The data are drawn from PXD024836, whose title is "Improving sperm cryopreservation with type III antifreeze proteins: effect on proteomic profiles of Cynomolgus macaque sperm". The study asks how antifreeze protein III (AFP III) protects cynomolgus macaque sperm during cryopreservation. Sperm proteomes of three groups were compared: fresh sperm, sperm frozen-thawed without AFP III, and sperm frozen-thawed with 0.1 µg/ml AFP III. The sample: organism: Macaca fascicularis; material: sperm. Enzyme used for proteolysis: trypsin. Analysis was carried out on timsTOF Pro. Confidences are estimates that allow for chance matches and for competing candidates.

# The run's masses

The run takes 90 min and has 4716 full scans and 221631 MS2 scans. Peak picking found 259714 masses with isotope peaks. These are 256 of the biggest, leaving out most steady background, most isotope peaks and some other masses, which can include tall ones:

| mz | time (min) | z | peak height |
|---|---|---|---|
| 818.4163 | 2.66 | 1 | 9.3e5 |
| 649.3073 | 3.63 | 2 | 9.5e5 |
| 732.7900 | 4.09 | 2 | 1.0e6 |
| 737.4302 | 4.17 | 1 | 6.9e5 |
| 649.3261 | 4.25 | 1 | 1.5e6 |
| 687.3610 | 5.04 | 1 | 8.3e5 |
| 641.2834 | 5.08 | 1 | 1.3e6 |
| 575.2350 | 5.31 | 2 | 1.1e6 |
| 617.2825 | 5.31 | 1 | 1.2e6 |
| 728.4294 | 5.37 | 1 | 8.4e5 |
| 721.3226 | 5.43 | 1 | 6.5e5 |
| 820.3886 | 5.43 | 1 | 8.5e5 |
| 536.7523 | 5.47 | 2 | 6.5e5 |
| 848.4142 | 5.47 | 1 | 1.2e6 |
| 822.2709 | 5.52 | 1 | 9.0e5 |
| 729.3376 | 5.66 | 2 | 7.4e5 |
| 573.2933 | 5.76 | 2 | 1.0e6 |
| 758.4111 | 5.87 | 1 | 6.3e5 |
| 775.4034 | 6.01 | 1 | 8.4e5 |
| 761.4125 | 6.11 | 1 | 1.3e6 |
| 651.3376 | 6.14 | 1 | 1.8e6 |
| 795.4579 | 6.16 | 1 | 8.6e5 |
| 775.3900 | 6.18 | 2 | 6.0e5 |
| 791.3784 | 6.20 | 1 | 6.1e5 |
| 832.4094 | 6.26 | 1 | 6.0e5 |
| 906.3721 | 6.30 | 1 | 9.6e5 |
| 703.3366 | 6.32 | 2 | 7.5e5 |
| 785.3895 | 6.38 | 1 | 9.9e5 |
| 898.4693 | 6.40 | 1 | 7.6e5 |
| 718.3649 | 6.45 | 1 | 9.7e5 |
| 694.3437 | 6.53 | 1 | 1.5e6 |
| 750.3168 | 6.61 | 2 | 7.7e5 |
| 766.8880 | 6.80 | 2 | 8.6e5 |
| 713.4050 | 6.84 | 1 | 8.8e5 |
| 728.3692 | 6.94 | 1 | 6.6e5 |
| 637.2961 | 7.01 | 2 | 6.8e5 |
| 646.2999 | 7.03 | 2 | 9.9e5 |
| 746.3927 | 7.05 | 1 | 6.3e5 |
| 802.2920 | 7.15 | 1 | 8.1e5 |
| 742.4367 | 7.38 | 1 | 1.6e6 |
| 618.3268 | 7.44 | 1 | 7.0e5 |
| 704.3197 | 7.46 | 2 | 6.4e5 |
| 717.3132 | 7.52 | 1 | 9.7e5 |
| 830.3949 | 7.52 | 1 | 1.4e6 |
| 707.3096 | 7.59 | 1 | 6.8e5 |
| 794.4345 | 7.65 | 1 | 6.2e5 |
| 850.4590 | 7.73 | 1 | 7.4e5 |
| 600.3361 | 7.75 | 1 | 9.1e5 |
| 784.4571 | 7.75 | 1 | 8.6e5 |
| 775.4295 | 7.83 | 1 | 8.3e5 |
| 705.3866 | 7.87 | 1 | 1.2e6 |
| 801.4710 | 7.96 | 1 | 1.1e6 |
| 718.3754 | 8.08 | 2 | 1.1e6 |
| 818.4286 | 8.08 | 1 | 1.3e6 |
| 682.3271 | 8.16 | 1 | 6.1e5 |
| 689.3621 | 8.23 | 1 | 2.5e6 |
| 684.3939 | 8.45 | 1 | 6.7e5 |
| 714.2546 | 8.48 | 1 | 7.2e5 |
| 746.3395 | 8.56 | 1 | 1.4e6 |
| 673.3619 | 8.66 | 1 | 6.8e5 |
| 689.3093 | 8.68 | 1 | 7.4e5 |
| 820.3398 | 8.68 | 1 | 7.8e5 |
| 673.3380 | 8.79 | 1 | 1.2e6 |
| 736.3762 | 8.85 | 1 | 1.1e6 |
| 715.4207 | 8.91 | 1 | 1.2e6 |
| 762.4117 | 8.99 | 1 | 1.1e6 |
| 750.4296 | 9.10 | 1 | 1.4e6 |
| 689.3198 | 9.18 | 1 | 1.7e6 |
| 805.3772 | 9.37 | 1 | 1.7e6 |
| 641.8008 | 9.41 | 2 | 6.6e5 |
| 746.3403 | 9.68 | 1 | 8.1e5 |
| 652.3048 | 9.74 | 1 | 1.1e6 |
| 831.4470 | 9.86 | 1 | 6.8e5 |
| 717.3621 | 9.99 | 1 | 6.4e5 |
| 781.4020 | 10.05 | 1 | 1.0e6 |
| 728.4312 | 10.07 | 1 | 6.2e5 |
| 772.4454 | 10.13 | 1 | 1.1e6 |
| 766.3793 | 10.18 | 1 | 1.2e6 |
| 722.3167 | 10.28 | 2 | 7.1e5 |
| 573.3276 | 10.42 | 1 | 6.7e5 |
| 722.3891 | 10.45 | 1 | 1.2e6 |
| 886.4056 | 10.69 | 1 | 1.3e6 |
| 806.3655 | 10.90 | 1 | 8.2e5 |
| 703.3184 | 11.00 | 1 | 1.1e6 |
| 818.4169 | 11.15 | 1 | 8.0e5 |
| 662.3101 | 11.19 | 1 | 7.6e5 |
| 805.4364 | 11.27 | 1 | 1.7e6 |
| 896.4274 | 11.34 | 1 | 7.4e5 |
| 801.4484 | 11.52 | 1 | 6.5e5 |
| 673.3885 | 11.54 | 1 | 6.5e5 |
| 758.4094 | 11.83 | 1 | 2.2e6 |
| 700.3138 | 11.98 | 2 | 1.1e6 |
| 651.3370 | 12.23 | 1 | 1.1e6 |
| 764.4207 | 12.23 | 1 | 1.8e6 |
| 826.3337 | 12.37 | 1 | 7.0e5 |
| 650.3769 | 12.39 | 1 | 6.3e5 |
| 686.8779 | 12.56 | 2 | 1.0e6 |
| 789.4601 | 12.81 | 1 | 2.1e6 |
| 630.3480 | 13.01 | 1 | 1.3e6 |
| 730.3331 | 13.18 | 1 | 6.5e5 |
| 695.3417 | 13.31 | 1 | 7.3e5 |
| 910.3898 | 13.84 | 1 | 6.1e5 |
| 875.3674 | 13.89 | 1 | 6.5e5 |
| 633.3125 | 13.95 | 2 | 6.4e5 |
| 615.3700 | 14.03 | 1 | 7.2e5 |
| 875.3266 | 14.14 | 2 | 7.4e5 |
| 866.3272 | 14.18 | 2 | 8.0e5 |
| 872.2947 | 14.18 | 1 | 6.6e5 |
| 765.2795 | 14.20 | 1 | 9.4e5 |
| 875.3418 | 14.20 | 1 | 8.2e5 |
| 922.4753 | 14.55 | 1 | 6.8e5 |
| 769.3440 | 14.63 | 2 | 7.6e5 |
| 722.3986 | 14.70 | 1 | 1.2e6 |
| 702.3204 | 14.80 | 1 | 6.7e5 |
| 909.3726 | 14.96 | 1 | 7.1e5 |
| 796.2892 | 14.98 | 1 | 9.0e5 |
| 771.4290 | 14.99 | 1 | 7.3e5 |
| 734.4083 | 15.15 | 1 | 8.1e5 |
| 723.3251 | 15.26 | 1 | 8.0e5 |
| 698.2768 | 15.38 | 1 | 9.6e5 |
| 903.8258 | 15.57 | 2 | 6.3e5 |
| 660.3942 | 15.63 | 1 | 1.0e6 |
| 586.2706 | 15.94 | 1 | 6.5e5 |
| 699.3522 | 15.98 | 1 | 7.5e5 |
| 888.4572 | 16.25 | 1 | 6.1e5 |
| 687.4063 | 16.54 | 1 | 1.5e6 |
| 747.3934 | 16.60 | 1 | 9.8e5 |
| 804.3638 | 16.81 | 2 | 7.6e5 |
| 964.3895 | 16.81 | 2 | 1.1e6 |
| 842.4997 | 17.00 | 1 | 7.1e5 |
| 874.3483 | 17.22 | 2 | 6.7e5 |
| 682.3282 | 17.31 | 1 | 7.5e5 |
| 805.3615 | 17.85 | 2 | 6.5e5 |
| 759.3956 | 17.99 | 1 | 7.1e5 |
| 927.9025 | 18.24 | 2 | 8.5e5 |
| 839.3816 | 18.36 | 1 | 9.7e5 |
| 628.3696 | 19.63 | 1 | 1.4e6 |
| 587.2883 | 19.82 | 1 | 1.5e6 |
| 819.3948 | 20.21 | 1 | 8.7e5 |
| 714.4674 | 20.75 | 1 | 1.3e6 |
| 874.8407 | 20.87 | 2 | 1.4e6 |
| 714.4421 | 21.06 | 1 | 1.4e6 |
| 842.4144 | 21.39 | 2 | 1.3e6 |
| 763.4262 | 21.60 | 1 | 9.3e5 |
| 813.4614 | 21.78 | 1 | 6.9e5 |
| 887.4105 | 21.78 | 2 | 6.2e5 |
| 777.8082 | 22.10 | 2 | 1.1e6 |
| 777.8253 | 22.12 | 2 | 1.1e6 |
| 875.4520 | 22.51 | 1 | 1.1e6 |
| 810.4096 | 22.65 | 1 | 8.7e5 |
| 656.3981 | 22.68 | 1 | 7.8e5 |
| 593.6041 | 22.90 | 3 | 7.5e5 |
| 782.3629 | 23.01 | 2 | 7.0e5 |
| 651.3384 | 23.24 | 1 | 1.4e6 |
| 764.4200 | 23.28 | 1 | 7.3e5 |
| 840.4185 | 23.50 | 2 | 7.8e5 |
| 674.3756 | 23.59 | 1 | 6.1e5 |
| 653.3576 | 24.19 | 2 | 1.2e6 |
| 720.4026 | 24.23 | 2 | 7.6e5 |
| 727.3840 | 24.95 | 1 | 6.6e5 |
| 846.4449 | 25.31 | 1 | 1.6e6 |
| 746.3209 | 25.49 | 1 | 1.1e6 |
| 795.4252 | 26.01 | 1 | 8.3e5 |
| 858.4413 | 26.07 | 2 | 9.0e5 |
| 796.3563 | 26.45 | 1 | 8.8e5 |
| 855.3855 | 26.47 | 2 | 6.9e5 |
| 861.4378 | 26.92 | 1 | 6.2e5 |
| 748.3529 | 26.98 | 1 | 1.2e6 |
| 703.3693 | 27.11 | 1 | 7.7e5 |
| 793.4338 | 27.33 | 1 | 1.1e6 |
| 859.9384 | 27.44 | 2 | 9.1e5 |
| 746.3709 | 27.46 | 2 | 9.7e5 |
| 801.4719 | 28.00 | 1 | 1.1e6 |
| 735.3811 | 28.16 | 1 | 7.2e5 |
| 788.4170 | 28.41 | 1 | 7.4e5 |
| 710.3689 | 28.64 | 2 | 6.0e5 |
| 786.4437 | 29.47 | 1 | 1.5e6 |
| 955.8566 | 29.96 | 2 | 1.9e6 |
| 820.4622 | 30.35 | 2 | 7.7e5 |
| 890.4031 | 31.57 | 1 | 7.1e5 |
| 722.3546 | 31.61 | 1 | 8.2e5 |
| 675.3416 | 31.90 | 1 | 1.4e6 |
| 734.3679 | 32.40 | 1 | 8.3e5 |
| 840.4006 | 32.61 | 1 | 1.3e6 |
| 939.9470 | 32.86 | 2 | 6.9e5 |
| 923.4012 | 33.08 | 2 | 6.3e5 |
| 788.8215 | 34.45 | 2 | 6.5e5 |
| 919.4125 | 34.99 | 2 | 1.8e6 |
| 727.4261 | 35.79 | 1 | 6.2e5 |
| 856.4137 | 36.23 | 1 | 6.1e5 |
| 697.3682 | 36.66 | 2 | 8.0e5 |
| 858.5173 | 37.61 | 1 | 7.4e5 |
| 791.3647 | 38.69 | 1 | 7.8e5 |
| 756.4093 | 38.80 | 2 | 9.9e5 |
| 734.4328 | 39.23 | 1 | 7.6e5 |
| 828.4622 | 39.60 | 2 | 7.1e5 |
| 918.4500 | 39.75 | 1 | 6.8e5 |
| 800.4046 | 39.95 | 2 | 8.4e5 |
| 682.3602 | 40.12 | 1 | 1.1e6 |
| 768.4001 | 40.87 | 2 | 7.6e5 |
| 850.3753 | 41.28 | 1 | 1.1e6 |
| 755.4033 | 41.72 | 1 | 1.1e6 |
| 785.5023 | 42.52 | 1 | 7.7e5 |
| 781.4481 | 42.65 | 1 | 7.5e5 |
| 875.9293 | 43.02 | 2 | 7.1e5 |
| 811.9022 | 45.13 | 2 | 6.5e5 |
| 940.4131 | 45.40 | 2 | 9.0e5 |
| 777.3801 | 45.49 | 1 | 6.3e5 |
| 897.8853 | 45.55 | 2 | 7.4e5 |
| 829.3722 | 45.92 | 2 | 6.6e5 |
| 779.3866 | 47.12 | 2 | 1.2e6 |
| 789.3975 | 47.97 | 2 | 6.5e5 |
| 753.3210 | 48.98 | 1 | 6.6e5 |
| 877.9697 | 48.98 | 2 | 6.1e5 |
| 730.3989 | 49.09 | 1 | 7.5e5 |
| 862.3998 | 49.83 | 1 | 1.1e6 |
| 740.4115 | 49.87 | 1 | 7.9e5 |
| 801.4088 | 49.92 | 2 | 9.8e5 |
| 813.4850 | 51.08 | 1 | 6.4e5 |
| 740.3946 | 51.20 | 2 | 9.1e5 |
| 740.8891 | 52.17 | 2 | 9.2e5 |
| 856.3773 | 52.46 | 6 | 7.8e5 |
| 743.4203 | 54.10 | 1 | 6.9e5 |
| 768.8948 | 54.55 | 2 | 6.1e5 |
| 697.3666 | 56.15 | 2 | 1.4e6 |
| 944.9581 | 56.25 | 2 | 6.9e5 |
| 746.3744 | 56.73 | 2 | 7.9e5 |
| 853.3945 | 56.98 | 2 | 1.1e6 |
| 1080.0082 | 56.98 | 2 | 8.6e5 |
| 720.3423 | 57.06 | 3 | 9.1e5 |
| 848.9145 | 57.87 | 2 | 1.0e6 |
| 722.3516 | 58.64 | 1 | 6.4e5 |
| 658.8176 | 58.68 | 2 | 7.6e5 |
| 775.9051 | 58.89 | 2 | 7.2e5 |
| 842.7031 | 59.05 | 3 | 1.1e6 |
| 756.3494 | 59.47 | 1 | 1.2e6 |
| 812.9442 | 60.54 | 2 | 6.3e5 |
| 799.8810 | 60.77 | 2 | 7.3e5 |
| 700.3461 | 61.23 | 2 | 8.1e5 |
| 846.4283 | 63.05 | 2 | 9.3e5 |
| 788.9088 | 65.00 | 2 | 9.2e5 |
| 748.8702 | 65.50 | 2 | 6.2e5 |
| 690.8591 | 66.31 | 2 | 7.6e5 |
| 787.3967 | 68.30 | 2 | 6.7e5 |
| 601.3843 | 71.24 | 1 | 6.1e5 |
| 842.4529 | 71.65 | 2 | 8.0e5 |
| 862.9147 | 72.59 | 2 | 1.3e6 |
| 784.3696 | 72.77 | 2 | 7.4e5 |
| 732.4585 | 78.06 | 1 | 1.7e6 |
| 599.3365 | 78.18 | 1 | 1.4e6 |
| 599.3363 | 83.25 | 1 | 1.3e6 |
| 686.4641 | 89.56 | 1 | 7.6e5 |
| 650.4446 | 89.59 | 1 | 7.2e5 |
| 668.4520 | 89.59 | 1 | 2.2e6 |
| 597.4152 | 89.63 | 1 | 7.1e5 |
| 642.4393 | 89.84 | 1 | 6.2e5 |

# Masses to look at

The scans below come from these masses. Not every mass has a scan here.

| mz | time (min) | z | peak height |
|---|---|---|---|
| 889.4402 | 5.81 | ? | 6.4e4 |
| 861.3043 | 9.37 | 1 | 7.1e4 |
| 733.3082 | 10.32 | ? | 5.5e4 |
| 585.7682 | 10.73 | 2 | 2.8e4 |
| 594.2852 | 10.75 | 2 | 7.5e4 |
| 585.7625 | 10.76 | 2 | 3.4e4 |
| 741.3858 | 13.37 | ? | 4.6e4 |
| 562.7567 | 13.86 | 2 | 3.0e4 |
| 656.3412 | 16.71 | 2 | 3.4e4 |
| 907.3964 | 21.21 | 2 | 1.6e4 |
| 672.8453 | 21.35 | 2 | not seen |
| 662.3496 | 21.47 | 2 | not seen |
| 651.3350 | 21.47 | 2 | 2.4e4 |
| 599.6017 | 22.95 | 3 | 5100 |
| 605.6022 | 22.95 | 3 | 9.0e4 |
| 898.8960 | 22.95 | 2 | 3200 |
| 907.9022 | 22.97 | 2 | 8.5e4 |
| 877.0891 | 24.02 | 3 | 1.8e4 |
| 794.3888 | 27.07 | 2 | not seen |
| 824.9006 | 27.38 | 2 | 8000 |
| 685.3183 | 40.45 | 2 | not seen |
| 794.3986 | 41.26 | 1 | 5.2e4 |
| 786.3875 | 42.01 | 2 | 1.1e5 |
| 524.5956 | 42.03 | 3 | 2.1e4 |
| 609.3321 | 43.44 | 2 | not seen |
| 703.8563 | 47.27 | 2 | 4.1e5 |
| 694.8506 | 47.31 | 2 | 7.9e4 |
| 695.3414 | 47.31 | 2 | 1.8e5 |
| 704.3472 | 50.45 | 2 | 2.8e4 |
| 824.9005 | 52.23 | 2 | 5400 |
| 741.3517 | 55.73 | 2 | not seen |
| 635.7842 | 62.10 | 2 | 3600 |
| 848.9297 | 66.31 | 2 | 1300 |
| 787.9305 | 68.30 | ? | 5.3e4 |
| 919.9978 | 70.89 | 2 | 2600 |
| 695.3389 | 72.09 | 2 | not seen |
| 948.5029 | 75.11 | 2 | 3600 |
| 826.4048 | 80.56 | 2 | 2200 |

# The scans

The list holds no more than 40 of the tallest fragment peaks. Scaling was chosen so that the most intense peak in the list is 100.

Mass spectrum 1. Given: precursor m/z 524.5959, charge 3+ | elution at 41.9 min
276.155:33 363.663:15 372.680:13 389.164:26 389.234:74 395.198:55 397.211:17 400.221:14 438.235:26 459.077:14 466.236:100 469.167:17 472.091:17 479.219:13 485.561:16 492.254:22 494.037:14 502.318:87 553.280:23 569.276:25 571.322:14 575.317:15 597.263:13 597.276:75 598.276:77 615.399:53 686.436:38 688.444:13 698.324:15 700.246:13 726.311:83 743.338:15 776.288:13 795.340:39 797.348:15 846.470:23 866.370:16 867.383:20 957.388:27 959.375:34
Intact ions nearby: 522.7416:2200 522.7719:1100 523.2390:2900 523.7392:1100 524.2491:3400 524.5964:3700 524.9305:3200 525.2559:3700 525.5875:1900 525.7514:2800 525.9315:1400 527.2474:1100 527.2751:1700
Fragment ions:
ion	m/z
y2	276.155
y3	389.234
y4	502.318
y5	615.399
y6	686.436
y7	846.470
b4	395.198
b5	466.236
b6	597.276
b7	726.311
b7^2	363.663
b9	957.388
a6	569.276
a7	698.324
Top candidate: SGLHAMEC[Carbamidomethyl]ALLLEK
Match confidence: firm
Alternatives: none found

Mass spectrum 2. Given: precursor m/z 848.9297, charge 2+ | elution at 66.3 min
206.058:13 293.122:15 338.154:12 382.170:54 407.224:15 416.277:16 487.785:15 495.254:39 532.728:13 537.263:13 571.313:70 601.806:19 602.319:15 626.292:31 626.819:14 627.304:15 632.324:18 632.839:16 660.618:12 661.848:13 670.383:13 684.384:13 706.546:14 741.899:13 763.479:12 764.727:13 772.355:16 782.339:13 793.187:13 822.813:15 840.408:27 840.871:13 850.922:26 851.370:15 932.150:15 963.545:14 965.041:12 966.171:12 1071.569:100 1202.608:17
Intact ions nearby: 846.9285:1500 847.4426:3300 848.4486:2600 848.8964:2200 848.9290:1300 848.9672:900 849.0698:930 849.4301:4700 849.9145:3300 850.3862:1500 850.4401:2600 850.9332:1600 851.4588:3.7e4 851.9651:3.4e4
Fragment ions:
ion	m/z
y6	632.324
y11	1071.569
y12	1202.608
y12^2	601.806
b3	382.170
b4	495.254
b5	626.292
parent-NH3^2	840.408
Top candidate: SFFIMPATVADATAVR
Match confidence: tentative
Alternatives: none found

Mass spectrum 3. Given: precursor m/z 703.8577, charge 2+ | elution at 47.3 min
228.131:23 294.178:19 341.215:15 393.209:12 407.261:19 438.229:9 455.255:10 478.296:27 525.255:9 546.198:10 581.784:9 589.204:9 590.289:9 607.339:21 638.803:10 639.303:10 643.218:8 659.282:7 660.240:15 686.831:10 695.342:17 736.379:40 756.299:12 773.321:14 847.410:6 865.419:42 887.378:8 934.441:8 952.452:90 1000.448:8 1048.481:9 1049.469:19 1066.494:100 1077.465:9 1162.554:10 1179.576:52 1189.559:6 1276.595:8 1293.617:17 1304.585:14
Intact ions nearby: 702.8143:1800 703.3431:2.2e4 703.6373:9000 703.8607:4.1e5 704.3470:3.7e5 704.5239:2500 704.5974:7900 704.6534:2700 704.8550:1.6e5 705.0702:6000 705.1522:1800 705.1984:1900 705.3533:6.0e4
Fragment ions:
ion	m/z
y2	294.178
y3	407.261
y4	478.296
y5	607.339
y6	736.379
y7	865.419
y8	952.452
y9	1066.494
y10	1179.576
y10^2	590.289
y11	1293.617
b2	228.131
b3	341.215
b4	455.255
b9	1000.448
y7-H2O	847.410
y8-H2O	934.441
y9-H2O	1048.481
y9-NH3	1049.469
y10-NH3	1162.554
y10-NH3^2	581.784
y11-NH3	1276.595
y11-NH3^2	638.803
b4-NH3	438.229
b5-NH3	525.255
parent-NH3^2	695.342
y11-NH3^2 M+1	639.303
Top candidate: INLNSEEEALFK
Match confidence: firm
Alternatives: none found

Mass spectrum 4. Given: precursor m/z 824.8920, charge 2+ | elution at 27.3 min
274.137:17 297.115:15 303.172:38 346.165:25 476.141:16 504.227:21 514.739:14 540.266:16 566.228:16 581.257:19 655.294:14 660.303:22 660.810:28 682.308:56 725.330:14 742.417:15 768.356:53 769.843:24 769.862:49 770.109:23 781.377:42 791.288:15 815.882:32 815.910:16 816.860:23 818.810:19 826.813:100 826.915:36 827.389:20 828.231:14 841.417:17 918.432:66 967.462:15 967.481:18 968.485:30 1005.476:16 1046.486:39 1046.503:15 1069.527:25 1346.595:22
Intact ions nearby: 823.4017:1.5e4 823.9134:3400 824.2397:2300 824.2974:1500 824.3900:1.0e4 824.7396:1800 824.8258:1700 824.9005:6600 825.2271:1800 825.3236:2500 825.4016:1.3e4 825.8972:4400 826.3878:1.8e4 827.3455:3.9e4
Fragment ions:
ion	m/z
y2	303.172
y4	581.257
y5	682.308
y6	781.377
y7	918.432
y8	1046.503
y11^2	660.303
y13^2	768.356
b5	504.227
b9	967.481
b12	1346.595
y8-H2O^2	514.739
parent-H2O^2	815.882
internal-SSV	274.137
y11^2 M+1	660.810
Top candidate: LSESSVQHVTYDQR
Match confidence: firm
Alternatives: none found

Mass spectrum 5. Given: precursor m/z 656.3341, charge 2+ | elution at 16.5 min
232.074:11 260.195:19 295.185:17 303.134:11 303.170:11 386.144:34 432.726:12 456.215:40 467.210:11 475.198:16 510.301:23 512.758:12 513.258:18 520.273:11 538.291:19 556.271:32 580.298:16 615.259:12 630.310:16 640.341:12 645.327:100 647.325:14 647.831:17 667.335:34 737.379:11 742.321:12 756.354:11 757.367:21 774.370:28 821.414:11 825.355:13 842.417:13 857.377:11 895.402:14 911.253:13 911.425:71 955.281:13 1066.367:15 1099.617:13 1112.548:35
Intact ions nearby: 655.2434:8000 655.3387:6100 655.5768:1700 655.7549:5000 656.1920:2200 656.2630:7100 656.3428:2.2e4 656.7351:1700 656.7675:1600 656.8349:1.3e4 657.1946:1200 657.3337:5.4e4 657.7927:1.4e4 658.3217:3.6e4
Fragment ions:
ion	m/z
y2	260.195
y5	645.327
y6	774.370
y7	911.425
y7^2	456.215
y8^2	512.758
y9^2	556.271
b5	538.291
b6	667.335
y6-H2O	756.354
b5-H2O	520.273
parent-H2O^2	647.325
internal-PQC[Carbamidomethyl]	386.144
parent-H2O^2 M+1	647.831
Top candidate: SISIHEPQC[Carbamidomethyl]LK
Match confidence: firm
Alternatives: none found

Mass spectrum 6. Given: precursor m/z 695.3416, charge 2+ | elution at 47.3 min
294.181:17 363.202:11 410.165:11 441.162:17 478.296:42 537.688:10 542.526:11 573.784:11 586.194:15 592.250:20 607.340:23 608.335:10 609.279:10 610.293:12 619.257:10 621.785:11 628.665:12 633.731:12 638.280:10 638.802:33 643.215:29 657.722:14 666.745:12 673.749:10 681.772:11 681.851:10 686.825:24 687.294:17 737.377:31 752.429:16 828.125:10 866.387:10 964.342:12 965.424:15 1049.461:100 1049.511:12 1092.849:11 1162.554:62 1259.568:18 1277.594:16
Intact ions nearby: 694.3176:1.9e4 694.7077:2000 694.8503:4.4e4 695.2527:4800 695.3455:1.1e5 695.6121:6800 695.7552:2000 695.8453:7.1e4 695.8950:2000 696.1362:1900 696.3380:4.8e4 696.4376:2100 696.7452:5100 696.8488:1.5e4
Compared with scan 3, this peptide measures about 17.03 Da lighter. The peaks in common include that scan's y2, y4 and y5. Moved by the same mass: that scan's y9 to 1049.461, y10 to 1162.554.
Fragment ions:
ion	m/z
y2	294.181
y4	478.296
y5	607.340
y9	1049.461
y10	1162.554
y11^2	638.802
y11-NH3	1259.568
b9-H2O	965.424
parent-NH3^2	686.825
Top candidate: INLN[Ammonia-loss]SEEEALFK
Match confidence: fair
Alternatives: none found

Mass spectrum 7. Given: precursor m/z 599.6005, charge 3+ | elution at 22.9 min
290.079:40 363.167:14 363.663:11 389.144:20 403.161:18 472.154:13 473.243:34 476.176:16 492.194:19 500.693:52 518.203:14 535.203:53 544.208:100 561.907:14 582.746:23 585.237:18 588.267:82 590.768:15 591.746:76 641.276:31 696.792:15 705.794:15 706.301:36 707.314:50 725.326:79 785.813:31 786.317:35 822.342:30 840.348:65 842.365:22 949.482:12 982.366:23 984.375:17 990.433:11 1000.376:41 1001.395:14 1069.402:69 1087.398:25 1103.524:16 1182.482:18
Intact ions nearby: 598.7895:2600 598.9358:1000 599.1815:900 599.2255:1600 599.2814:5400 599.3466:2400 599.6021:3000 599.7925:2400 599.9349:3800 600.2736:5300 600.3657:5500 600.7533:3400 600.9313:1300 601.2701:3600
Fragment ions:
ion	m/z
y5	473.243
y7	707.314
y8	822.342
y9	982.366
y10	1069.402
y10^2	535.203
y11	1182.482
y11^2	591.746
y12^2	641.276
y13^2	705.794
y14^2	785.813
y15^2	842.365
y15^3	561.907
y8-NH3^2	403.161
y11-H2O^2	582.746
y13-H2O^2	696.792
internal-C[Carbamidomethyl]EV	389.144
internal-LSC[Carbamidomethyl]D	476.176
y14^2 M+1	786.317
Top candidate: ILC[Carbamidomethyl]EVLSC[Carbamidomethyl]DHN[Ammonia-loss]GGSPR
Match confidence: fair
Alternatives: none found

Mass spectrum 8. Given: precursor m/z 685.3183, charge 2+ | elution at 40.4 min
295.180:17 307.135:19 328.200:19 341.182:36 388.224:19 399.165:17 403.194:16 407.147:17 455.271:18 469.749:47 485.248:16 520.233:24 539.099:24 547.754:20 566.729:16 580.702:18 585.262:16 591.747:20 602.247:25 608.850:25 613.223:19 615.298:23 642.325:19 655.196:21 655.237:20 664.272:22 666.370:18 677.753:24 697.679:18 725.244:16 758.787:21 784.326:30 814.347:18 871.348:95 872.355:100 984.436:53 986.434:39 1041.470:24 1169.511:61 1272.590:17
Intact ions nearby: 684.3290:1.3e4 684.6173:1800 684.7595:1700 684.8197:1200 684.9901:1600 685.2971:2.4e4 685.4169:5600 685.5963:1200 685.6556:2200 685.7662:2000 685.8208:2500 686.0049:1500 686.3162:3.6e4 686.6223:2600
Fragment ions:
ion	m/z
y6	784.326
y7	871.348
y8	984.436
y10	1169.511
y10^2	585.262
y9-H2O^2	547.754
y7 M+1	872.355
Top candidate: TVGQLSC[Carbamidomethyl]YDQAK
Match confidence: good
Alternatives: none found

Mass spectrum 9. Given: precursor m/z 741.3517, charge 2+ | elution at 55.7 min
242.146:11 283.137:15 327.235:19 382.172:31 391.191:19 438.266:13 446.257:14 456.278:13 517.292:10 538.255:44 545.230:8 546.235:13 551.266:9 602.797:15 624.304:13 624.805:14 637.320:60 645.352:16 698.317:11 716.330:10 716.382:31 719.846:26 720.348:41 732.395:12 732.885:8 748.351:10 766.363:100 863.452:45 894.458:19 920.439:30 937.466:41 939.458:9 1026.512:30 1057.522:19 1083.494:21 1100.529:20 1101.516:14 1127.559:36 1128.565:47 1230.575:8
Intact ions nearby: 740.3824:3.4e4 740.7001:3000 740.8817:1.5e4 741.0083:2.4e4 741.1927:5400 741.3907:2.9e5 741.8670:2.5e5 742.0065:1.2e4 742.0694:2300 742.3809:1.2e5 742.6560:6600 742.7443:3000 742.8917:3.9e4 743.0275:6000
Fragment ions:
ion	m/z
y3	391.191
y4	538.255
y5	637.320
y6	766.363
y7	937.466
y8	1100.529
y9^2	624.304
b3	382.172
b4	545.230
b5	716.330
y6-H2O	748.351
y7-NH3	920.439
y8-NH3	1083.494
y9-NH3	1230.575
b5-H2O	698.317
y9^2 M+1	624.805
Top candidate: SFFYK[Carbamyl]EVFESR
Match confidence: good
Alternatives: none found

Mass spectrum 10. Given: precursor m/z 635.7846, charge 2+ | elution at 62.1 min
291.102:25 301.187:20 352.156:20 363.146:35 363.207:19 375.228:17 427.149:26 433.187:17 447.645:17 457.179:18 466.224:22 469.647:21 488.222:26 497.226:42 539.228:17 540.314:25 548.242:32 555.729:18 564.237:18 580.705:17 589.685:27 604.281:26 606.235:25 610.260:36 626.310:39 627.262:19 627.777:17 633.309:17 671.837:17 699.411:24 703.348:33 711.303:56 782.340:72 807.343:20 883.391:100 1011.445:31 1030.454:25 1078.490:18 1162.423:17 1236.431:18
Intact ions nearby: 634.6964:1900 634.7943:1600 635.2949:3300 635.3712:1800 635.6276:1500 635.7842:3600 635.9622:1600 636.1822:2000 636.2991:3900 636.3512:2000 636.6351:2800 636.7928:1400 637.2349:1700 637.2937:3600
Fragment ions:
ion	m/z
y3	301.187
y6	711.303
y7	782.340
y8	883.391
y9	1011.445
y8-H2O^2	433.187
y9-H2O^2	497.226
y10-NH3^2	548.242
parent-NH3^2	627.262
Top candidate: GTTQTASYC[Carbamidomethyl]GPK
Match confidence: good
Alternatives: none found

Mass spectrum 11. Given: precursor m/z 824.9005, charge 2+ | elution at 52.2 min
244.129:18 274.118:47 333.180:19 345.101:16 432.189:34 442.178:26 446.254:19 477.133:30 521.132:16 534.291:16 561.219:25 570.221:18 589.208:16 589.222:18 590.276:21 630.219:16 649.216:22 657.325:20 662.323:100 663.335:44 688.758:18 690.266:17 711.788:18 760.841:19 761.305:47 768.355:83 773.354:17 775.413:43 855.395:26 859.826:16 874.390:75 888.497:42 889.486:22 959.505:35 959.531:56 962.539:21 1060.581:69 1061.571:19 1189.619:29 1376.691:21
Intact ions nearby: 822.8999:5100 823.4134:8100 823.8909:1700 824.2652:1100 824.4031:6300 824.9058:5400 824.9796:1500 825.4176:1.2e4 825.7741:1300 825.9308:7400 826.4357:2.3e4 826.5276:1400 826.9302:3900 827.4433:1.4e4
Fragment ions:
ion	m/z
y3	333.180
y4	446.254
y6	662.323
y7	775.413
y8	888.497
y9	959.531
y10	1060.581
y11	1189.619
y14^2	768.355
b2	274.118
b5	589.222
b6	690.266
b7	761.305
b8	874.390
b4-H2O	442.178
Top candidate: IC[Carbamidomethyl]GEETALIESIEGK
Match confidence: firm
Alternatives: none found

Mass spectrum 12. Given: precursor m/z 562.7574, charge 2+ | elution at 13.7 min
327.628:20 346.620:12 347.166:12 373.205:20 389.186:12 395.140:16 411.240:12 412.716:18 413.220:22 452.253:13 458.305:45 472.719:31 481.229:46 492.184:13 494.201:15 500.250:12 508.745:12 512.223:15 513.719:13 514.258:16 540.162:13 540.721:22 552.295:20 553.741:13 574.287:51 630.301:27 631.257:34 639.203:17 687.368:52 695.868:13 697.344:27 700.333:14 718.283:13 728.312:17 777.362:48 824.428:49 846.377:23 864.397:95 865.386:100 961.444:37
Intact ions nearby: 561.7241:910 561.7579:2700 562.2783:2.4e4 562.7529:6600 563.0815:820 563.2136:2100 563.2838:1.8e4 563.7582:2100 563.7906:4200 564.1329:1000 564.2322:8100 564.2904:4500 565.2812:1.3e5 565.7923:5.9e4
Fragment ions:
ion	m/z
y5	630.301
y6	777.362
y6^2	389.186
y7	864.397
y8	961.444
y8^2	481.229
y4-H2O	452.253
y7-H2O	846.377
y8-NH3^2	472.719
internal-PSFC[Carbamidomethyl]	492.184
internal-SFC[Carbamidomethyl]V	494.201
internal-PSFC[Carbamidomethyl]VH	728.312
Top candidate: YPSFC[Carbamidomethyl]VHSK
Match confidence: firm
Alternatives: none found

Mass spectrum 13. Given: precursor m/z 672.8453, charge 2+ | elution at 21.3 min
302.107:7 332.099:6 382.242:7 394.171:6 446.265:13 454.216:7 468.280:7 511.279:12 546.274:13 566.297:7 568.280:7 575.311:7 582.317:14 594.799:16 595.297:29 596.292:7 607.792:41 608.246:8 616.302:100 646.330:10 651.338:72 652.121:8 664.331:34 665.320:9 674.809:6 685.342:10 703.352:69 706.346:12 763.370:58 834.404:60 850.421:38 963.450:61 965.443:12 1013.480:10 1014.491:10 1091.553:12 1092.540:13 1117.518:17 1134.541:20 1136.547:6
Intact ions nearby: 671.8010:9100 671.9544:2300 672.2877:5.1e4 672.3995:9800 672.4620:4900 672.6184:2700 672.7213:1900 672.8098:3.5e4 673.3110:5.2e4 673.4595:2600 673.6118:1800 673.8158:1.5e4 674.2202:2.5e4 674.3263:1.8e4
Fragment ions:
ion	m/z
y4	446.265
y5	575.311
y6	706.346
y7	763.370
y8	834.404
y9	963.450
y10	1134.541
y11^2	616.302
b3	382.242
b4	511.279
b5	582.317
y10-NH3	1117.518
y11-NH3^2	607.792
parent-NH3^2	664.331
Top candidate: LPK[Carbamyl]EAGMETAVR
Match confidence: fair
Alternatives: [Carbamyl]-LPKEAGMETAVR - speculative
Positional isomers that this scan does not fully resolve.

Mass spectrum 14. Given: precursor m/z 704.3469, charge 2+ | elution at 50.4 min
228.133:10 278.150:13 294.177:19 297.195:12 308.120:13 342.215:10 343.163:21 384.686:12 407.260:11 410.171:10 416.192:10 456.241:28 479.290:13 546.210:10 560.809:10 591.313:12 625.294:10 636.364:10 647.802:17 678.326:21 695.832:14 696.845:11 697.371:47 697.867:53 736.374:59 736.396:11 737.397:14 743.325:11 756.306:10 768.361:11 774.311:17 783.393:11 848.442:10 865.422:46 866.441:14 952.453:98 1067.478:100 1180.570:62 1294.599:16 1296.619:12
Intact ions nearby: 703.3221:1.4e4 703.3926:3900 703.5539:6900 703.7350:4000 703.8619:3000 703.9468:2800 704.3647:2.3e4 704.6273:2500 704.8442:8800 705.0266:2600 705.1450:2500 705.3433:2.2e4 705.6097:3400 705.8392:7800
Compared with scan 3, this peptide measures about 0.98 Da heavier. Recurring here: that scan's b2, y2, y3, y6, y7 and y8. Shifted by that mass: that scan's b4 to 456.241, y9 to 1067.478, y10 to 1180.570, y11 to 1294.599.
Fragment ions:
ion	m/z
y2	294.177
y3	407.260
y6	736.396
y7	865.422
y8	952.453
y9	1067.478
y10	1180.570
y11	1294.599
y11^2	647.802
b2	228.133
b4	456.241
parent-NH3^2	695.832
Top candidate: INLN[Deamidated]SEEEALFK
Match confidence: firm
Alternatives: none found

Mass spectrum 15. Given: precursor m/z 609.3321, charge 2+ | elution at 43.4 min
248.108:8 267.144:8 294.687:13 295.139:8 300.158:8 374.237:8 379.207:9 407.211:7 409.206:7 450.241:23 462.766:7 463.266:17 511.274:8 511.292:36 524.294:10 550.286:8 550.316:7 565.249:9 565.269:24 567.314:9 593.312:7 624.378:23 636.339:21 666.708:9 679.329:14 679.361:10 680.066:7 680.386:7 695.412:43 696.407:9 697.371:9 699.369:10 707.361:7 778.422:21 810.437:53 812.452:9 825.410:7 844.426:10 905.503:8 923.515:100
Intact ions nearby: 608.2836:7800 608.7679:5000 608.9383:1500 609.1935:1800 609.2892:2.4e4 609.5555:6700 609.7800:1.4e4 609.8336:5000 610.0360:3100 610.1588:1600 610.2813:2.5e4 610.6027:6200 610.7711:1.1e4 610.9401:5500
Fragment ions:
ion	m/z
y3	374.237
y4	511.292
y5	624.378
y6	695.412
y7	810.437
y8	923.515
b2	295.139
b6	707.361
b7	844.426
y8-H2O	905.503
a2	267.144
internal-LHQ	379.207
internal-ALHQ	450.241
Top candidate: FFLDALHQVK
Match confidence: firm
Alternatives: none found

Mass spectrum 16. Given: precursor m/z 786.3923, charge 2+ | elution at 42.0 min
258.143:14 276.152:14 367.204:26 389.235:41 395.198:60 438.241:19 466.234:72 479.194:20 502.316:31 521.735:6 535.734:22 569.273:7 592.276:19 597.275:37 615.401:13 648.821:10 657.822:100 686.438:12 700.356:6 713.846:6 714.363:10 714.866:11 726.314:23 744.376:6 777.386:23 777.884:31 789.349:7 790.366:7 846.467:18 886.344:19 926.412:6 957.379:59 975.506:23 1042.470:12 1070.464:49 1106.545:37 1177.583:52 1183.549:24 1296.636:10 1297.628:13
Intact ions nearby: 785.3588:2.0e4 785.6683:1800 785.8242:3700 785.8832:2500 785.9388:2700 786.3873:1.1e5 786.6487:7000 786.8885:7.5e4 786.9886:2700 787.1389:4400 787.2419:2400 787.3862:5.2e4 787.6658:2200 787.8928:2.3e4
Same neutral mass as scan 1, at another charge and at about the same time. Recurring here: that scan's b7, b9, y2, y3, y4, y5, y6 and y7.
Fragment ions:
ion	m/z
y2	276.152
y3	389.235
y4	502.316
y5	615.401
y6	686.438
y7	846.467
y8	975.506
y9	1106.545
y10	1177.583
y11^2	657.822
y12^2	714.363
b3	258.143
b4	395.198
b5	466.234
b6	597.275
b7	726.314
b8	886.344
b9	957.379
b9^2	479.194
b10	1070.464
b10^2	535.734
b11	1183.549
b11^2	592.276
b12	1296.636
b12^2	648.821
a4	367.204
a5	438.241
a10	1042.470
parent-H2O^2	777.386
parent-NH3^2	777.884
y12^2 M+1	714.866
b12 M+1	1297.628
Top candidate: SGLHAMEC[Carbamidomethyl]ALLLEK
Match confidence: firm
Alternatives: none found

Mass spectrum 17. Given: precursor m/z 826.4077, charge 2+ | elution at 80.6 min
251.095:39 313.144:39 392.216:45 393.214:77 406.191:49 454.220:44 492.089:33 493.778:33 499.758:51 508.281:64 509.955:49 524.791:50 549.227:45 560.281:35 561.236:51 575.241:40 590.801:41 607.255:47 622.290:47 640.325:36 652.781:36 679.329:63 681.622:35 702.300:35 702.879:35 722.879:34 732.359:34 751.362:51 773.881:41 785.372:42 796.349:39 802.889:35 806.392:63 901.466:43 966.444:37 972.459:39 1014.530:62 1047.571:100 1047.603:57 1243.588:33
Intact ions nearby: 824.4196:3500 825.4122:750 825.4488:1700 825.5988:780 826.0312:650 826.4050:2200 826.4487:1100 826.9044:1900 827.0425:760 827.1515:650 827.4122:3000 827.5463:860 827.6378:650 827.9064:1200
Fragment ions:
ion	m/z
y3	392.216
y6	751.362
y8	966.444
b9	901.466
b10	1014.530
b12-NH3	1243.588
Top candidate: TILGDSVTNIMDPLY
Match confidence: good
Alternatives: none found

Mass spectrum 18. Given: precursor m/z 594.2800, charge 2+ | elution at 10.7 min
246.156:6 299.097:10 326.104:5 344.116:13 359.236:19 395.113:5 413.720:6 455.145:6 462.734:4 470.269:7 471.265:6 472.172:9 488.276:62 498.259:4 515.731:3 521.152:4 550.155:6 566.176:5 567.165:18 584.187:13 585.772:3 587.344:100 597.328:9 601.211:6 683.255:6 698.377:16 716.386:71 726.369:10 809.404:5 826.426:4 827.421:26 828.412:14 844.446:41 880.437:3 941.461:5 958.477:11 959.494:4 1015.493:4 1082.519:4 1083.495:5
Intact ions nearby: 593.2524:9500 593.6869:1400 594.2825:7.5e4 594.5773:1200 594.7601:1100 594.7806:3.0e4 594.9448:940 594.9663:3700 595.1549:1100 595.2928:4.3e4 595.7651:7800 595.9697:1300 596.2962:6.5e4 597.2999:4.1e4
Fragment ions:
ion	m/z
y2	246.156
y3	359.236
y4	488.276
y5	587.344
y6	716.386
y7	844.446
y8	958.477
y9	1015.493
b4	344.116
b5	472.172
b6	601.211
y4-H2O	470.269
y6-H2O	698.377
y7-H2O	826.426
y7-NH3	827.421
y7-H2O^2	413.720
y8-NH3	941.461
b4-H2O	326.104
b5-NH3	455.145
b6-NH3	584.187
b7-NH3	683.255
parent-NH3^2	585.772
Top candidate: DGGNQEVEIAR
Match confidence: firm
Alternatives: none found

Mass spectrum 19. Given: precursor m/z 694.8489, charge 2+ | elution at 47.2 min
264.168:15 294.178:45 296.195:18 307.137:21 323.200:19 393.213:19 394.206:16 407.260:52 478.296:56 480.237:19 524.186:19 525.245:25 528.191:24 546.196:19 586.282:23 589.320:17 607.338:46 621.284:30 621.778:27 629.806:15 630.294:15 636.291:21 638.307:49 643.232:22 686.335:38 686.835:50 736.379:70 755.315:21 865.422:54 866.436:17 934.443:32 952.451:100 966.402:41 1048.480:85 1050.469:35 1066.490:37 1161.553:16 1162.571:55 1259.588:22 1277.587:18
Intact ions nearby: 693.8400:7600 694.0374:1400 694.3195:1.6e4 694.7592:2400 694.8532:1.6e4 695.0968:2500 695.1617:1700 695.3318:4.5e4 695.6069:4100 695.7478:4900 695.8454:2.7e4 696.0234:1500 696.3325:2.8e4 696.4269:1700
Fragment ions: none
Top candidate: not identified

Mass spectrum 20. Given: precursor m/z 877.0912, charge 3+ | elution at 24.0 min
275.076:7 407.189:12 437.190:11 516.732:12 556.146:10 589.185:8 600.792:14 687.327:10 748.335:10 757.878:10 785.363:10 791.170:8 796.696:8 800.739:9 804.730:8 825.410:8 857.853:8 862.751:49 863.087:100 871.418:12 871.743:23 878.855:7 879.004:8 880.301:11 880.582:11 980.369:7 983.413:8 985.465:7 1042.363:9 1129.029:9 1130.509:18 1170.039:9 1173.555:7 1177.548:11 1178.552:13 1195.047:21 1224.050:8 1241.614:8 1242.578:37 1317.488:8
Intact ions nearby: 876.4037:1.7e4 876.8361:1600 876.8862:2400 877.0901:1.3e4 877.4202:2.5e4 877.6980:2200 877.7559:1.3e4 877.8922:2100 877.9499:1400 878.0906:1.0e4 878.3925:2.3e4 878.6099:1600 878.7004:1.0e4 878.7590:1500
Fragment ions:
ion	m/z
y8	985.465
b19^2	1177.548
parent-NH3^3	871.418
Top candidate: LK[Carbamyl]EC[Carbamidomethyl]C[Carbamidomethyl]DKPLLEKSHC[Carbamidomethyl]IAEVEK
Match confidence: speculative
Alternatives: LKEC[Carbamidomethyl]C[Carbamidomethyl]DKPLLEKSHC[Carbamidomethyl]IAEVEK[Carbamyl] - speculative; LKEC[Carbamidomethyl]C[Carbamidomethyl]DKPLLEK[Carbamyl]SHC[Carbamidomethyl]IAEVEK - speculative
Positional isomers that this scan does not fully resolve.

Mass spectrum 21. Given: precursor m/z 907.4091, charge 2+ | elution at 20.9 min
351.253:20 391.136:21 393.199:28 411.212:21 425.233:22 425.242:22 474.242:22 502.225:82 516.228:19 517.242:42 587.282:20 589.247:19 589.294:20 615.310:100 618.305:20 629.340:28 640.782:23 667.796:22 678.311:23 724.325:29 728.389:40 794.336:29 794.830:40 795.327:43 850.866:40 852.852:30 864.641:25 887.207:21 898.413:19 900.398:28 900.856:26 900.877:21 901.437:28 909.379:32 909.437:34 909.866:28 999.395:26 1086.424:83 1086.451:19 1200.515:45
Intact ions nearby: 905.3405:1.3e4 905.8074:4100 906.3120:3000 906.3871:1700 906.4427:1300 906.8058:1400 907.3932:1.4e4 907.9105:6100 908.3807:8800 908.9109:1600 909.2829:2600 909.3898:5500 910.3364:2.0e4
Fragment ions:
ion	m/z
y6	587.282
y9	999.395
y10	1086.424
y15^2	850.866
b5	615.310
b6	728.389
y12-H2O^2	640.782
internal-LC[Carbamidomethyl]EV	502.225
Top candidate: ILC[Carbamidomethyl]EVLSC[Carbamidomethyl]DHNGGSPR
Match confidence: good
Alternatives: none found

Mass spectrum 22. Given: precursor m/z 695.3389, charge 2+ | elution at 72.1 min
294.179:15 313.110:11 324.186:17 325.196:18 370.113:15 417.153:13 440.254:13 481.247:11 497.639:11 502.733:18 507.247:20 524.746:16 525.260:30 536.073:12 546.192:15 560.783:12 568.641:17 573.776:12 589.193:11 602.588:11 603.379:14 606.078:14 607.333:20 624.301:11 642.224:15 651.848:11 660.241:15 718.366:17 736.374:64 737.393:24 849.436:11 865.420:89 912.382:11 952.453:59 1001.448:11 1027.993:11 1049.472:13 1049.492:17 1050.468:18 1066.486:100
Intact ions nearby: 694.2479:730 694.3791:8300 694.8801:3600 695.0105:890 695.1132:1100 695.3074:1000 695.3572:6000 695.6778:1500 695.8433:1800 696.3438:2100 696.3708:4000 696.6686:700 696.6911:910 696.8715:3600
Against scan 3, the neutral mass is about 17.04 Da lighter. Recurring here: scan 3's y2, y5, y6, y7, y8 and y9. Moved by the same mass: scan 3's b3 to 324.186.
Fragment ions:
ion	m/z
y2	294.179
y5	607.333
y6	736.374
y7	865.420
y8	952.453
y9	1066.486
b3	324.186
b5	525.260
b8	912.382
y6-H2O	718.366
y9-NH3	1049.472
y9-H2O^2	524.746
b5-H2O	507.247
Top candidate: IN[Ammonia-loss]LNSEEEALFK
Match confidence: fair
Alternatives: none found

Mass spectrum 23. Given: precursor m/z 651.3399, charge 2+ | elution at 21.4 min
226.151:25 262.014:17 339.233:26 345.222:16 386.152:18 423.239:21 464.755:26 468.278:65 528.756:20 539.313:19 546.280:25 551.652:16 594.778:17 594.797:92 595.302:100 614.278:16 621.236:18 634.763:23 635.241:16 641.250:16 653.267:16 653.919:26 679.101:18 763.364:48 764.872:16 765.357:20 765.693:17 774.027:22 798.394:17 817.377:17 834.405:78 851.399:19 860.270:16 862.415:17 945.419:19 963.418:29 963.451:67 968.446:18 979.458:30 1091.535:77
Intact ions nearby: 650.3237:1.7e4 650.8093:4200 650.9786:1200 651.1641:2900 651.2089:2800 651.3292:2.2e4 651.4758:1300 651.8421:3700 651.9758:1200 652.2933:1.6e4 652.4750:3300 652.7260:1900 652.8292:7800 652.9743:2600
Fragment ions:
ion	m/z
y3	345.222
y7	763.364
y8	834.405
y9	963.451
y10	1091.535
y10^2	546.280
y11^2	594.797
b3	339.233
b4	468.278
b5	539.313
y8-NH3	817.377
y9-H2O	945.419
internal-PK	226.151
y11^2 M+1	595.302
Top candidate: LPKEAGMETAVR
Match confidence: firm
Alternatives: none found

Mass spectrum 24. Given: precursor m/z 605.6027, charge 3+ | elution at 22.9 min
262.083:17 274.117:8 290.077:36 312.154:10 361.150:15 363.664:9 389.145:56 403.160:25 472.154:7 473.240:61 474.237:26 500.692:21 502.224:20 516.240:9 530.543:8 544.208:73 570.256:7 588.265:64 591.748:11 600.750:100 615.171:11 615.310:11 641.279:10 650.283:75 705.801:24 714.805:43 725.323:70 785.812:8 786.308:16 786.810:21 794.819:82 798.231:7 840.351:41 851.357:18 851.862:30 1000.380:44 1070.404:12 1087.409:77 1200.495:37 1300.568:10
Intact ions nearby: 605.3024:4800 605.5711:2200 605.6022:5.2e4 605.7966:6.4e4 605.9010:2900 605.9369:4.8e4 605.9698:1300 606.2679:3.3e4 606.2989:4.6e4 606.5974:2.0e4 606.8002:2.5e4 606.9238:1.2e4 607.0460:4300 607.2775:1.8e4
Compared with scan 21, this peptide measures about 0.98 Da heavier. Recurring here: scan 21's b5. Moved by the same mass, divided by the ion's charge: that scan's y6 to 588.265, y9 to 1000.380, y10 to 1087.409, y15^2 to 851.357.
Fragment ions:
ion	m/z
y5	473.240
y6	588.265
y7	725.323
y8	840.351
y9	1000.380
y9^2	500.692
y10	1087.409
y10^2	544.208
y11	1200.495
y11^2	600.750
y12^2	650.283
y13^2	714.805
y14^2	794.819
y15^2	851.357
b4	516.240
b5	615.310
y6-H2O	570.256
y11-H2O^2	591.748
y12-H2O^2	641.279
y13-H2O^2	705.801
y14-H2O^2	785.812
y14-NH3^2	786.308
internal-C[Carbamidomethyl]E-CO	262.083
internal-LC[Carbamidomethyl]	274.117
internal-C[Carbamidomethyl]E	290.077
internal-LSC[Carbamidomethyl]	361.150
internal-C[Carbamidomethyl]EV	389.145
internal-LC[Carbamidomethyl]E	403.160
internal-LC[Carbamidomethyl]EV	502.224
y14-NH3^2 M+1	786.810
y15^2 M+1	851.862
Top candidate: ILC[Carbamidomethyl]EVLSC[Carbamidomethyl]DHN[Deamidated]GGSPR
Match confidence: firm
Alternatives: none found

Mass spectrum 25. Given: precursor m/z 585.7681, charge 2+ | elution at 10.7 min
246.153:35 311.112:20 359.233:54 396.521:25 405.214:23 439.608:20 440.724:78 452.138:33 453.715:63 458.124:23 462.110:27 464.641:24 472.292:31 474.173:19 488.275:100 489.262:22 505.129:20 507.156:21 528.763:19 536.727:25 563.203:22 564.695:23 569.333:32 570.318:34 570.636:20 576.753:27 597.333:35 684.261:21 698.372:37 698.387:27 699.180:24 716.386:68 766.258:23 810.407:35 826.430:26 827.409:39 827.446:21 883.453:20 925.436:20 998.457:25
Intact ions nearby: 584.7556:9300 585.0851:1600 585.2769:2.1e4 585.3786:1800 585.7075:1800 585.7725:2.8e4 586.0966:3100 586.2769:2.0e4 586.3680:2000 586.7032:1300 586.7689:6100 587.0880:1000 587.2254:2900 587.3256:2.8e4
Fragment ions:
ion	m/z
y2	246.153
y3	359.233
y4	488.275
y6	716.386
y7	827.409
y9	998.457
y5-H2O	569.333
y5-NH3	570.318
y6-H2O	698.372
parent-H2O^2	576.753
Top candidate: DGGNQ[Ammonia-loss]EVEIAR
Match confidence: speculative
Alternatives: DGGN[Ammonia-loss]QEVEIAR - speculative
Positional isomers that this scan does not fully resolve.

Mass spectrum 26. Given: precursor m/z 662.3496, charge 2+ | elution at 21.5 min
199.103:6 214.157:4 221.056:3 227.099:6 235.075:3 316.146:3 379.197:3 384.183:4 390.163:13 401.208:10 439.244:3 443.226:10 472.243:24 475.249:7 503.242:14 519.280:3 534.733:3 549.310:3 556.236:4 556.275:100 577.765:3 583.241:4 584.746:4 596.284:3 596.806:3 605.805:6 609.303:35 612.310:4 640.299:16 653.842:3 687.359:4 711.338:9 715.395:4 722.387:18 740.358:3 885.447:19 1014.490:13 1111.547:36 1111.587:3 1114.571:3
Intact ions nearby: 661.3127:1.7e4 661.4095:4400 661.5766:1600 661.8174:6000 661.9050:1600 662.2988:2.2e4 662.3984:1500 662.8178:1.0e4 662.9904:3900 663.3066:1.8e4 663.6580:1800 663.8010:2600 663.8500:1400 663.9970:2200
Fragment ions:
ion	m/z
y3	401.208
y4	472.243
y5	609.303
y6	722.387
y7	885.447
y7^2	443.226
y8	1014.490
y9	1111.547
y9^2	556.275
y10^2	605.805
b4	439.244
b6	715.395
y3-NH3	384.183
y10-H2O^2	596.806
parent-NH3^2	653.842
internal-PE	227.099
internal-PEY	390.163
internal-PEYI	503.242
internal-PEYIH	640.299
internal-PEYIHA	711.338
Top candidate: LVPEYIHAPER
Match confidence: firm
Alternatives: none found

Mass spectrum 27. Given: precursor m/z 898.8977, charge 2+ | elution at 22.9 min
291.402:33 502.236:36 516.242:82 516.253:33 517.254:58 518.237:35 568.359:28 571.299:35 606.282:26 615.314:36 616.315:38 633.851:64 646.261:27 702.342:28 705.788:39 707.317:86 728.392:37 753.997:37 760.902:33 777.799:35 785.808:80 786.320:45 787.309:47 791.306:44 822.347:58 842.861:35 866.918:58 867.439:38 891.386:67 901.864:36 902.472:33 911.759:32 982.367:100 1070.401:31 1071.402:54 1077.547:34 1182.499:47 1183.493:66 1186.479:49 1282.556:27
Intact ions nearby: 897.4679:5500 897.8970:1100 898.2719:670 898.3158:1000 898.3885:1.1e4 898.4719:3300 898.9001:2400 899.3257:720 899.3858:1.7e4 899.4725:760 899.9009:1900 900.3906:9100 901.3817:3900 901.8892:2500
Fragment ions:
ion	m/z
y7	707.317
y8	822.347
y9	982.367
y11	1182.499
y14^2	785.808
b4	516.253
b5	615.314
b6	728.392
y11 M+1	1183.493
Top candidate: ILC[Carbamidomethyl]EVLSC[Carbamidomethyl]DHN[Ammonia-loss]GGSPR
Match confidence: speculative
Alternatives: none found

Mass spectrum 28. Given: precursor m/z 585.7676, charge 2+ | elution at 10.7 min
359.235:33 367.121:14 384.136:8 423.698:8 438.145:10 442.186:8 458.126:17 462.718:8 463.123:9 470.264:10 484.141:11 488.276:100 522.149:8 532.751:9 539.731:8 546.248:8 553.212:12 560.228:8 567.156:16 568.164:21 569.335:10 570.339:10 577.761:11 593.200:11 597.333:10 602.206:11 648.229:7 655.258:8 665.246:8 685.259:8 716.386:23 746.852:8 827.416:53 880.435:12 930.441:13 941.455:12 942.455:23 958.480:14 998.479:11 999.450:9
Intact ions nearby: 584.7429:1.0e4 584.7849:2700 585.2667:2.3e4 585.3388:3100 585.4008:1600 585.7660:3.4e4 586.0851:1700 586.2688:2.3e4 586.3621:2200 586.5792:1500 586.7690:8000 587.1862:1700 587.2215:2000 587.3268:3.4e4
Against scan 18, the neutral mass is about 17.02 Da lighter. Shared peaks include scan 18's y3, y4 and y6. Shifted by that mass: scan 18's y7 to 827.416, y8 to 941.455, y9 to 998.479.
Fragment ions:
ion	m/z
y3	359.235
y4	488.276
y6	716.386
y7	827.416
y8	941.455
y9	998.479
y4-H2O	470.264
y5-H2O	569.335
y8-NH3^2	462.718
b6-NH3	567.156
b7-H2O	665.246
Top candidate: DGGNQ[Ammonia-loss]EVEIAR
Match confidence: tentative
Alternatives: DGGN[Ammonia-loss]QEVEIAR - speculative
Positional isomers that this scan does not fully resolve.

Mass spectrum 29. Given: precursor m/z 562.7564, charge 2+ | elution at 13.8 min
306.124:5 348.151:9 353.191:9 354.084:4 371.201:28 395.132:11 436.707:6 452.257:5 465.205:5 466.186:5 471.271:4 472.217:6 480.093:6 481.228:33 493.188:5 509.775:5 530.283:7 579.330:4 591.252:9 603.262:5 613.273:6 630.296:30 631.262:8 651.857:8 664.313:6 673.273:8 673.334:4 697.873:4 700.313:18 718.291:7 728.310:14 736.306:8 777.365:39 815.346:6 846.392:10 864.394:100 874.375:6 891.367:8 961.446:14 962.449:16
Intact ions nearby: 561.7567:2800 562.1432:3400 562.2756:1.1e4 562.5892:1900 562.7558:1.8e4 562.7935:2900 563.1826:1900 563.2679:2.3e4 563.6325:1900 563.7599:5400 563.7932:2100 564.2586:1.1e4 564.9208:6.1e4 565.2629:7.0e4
Same precursor as scan 12 and at about the same time. Shared peaks include that scan's y5, y6, y7, y8 and y8^2.
Fragment ions:
ion	m/z
y3	371.201
y5	630.296
y6	777.365
y7	864.394
y8	961.446
y8^2	481.228
b3	348.151
b7	891.367
y3-H2O	353.191
y4-H2O	452.257
y5-NH3	613.273
y7-H2O	846.392
y8-H2O^2	472.217
b6-H2O	736.306
internal-SFC[Carbamidomethyl]	395.132
internal-PSFC[Carbamidomethyl]V	591.252
internal-PSFC[Carbamidomethyl]VH	728.310
y8 M+1	962.449
Top candidate: YPSFC[Carbamidomethyl]VHSK
Match confidence: firm
Alternatives: none found

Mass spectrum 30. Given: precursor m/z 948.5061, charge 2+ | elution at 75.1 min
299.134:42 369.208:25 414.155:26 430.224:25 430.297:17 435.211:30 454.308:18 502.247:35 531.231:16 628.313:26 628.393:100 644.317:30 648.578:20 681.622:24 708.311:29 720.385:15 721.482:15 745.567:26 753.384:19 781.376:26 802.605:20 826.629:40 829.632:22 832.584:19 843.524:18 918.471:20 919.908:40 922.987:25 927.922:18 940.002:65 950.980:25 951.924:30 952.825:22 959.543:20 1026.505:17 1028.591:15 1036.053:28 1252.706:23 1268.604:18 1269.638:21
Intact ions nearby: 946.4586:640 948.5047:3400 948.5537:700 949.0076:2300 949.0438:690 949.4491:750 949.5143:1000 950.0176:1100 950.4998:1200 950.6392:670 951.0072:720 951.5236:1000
Fragment ions:
ion	m/z
y4	430.297
y6	628.393
y9	1028.591
y11	1252.706
b5	531.231
b6	644.317
b7	781.376
b11	1268.604
b3-H2O	299.134
b4-H2O	414.155
a7	753.384
parent-NH3^2	940.002
internal-PTLG	369.208
Top candidate: TSQDVLHSWTIPTLGLK
Match confidence: fair
Alternatives: none found

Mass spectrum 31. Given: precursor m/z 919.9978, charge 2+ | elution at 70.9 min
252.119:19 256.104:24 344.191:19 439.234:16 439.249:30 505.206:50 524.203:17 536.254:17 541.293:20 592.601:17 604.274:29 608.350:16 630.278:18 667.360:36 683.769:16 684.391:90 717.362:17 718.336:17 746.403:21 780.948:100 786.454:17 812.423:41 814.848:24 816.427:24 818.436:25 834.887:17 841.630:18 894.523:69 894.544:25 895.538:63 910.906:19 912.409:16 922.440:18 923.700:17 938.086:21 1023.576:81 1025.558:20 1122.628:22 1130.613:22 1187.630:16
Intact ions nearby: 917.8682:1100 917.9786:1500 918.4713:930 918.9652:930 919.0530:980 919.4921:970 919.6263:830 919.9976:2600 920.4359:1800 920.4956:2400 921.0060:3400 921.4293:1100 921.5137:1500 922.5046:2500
Fragment ions:
ion	m/z
y7	684.391
y9	894.544
y10	1023.576
y11	1122.628
y15^2	780.948
b4	505.206
b5	604.274
b6	717.362
b7	816.427
y7-NH3	667.360
y9-NH3^2	439.249
Top candidate: MFPEVIVEPIPIGQAAK
Match confidence: good
Alternatives: none found

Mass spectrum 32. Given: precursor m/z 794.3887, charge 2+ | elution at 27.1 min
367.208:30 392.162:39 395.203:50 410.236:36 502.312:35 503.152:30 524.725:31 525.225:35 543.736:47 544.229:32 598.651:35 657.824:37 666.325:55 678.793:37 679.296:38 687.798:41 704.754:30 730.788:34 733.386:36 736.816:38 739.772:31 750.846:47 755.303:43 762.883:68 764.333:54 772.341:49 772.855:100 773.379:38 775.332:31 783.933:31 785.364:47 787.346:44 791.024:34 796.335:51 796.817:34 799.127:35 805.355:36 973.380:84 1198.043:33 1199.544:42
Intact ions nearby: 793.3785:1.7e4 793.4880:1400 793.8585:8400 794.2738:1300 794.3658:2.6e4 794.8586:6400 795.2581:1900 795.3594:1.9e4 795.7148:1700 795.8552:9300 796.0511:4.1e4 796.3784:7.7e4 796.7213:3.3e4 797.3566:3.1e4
Relative to scan 16, this peptide measures about 15.99 Da heavier. Recurring here: that scan's b4. Shifted by that mass, divided by the ion's charge: that scan's b9 to 973.380, b10^2 to 543.736, b11 to 1199.544.
Fragment ions:
ion	m/z
b4	395.203
b9	973.380
b10^2	543.736
b11	1199.544
a4	367.208
Top candidate: SGLHAM[Oxidation]EC[Carbamidomethyl]ALLLEK
Match confidence: good
Alternatives: none found

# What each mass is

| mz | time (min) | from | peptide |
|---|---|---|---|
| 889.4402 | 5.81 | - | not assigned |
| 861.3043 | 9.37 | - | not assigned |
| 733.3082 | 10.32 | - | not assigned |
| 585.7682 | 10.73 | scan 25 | DGGNQ[Ammonia-loss]EVEIAR (only a guess) |
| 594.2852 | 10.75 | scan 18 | DGGNQEVEIAR |
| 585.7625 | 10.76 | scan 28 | DGGNQ[Ammonia-loss]EVEIAR (uncertain) |
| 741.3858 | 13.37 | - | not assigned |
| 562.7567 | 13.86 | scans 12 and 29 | YPSFC[Carbamidomethyl]VHSK |
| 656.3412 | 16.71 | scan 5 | SISIHEPQC[Carbamidomethyl]LK |
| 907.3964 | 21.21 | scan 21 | ILC[Carbamidomethyl]EVLSC[Carbamidomethyl]DHNGGSPR |
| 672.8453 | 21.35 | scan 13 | LPK[Carbamyl]EAGMETAVR (site uncertain) |
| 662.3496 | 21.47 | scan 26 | LVPEYIHAPER |
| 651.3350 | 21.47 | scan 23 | LPKEAGMETAVR |
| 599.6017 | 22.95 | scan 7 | ILC[Carbamidomethyl]EVLSC[Carbamidomethyl]DHN[Ammonia-loss]GGSPR (uncertain) |
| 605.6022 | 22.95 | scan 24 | ILC[Carbamidomethyl]EVLSC[Carbamidomethyl]DHN[Deamidated]GGSPR |
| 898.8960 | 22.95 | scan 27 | ILC[Carbamidomethyl]EVLSC[Carbamidomethyl]DHN[Ammonia-loss]GGSPR (only a guess) |
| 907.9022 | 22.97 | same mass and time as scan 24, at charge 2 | ILC[Carbamidomethyl]EVLSC[Carbamidomethyl]DHN[Deamidated]GGSPR |
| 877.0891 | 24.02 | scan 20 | LK[Carbamyl]EC[Carbamidomethyl]C[Carbamidomethyl]DKPLLEKSHC[Carbamidomethyl]IAEVEK (only a guess) |
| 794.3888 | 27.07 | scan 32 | SGLHAM[Oxidation]EC[Carbamidomethyl]ALLLEK |
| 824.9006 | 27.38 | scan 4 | LSESSVQHVTYDQR |
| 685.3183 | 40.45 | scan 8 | TVGQLSC[Carbamidomethyl]YDQAK |
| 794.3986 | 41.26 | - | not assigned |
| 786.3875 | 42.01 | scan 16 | SGLHAMEC[Carbamidomethyl]ALLLEK |
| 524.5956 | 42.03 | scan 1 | SGLHAMEC[Carbamidomethyl]ALLLEK |
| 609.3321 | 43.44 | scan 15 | FFLDALHQVK |
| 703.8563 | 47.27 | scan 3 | INLNSEEEALFK |
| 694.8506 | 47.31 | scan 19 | not assigned |
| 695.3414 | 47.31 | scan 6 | INLN[Ammonia-loss]SEEEALFK (uncertain) |
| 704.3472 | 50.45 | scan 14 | INLN[Deamidated]SEEEALFK |
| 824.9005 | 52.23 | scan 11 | IC[Carbamidomethyl]GEETALIESIEGK |
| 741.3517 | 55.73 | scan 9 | SFFYK[Carbamyl]EVFESR |
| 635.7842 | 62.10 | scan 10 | GTTQTASYC[Carbamidomethyl]GPK |
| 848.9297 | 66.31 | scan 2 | SFFIMPATVADATAVR (uncertain) |
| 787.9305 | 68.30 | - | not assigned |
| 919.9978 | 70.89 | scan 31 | MFPEVIVEPIPIGQAAK |
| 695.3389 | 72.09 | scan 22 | IN[Ammonia-loss]LNSEEEALFK (uncertain) |
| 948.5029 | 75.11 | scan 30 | TSQDVLHSWTIPTLGLK (uncertain) |
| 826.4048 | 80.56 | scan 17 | TILGDSVTNIMDPLY |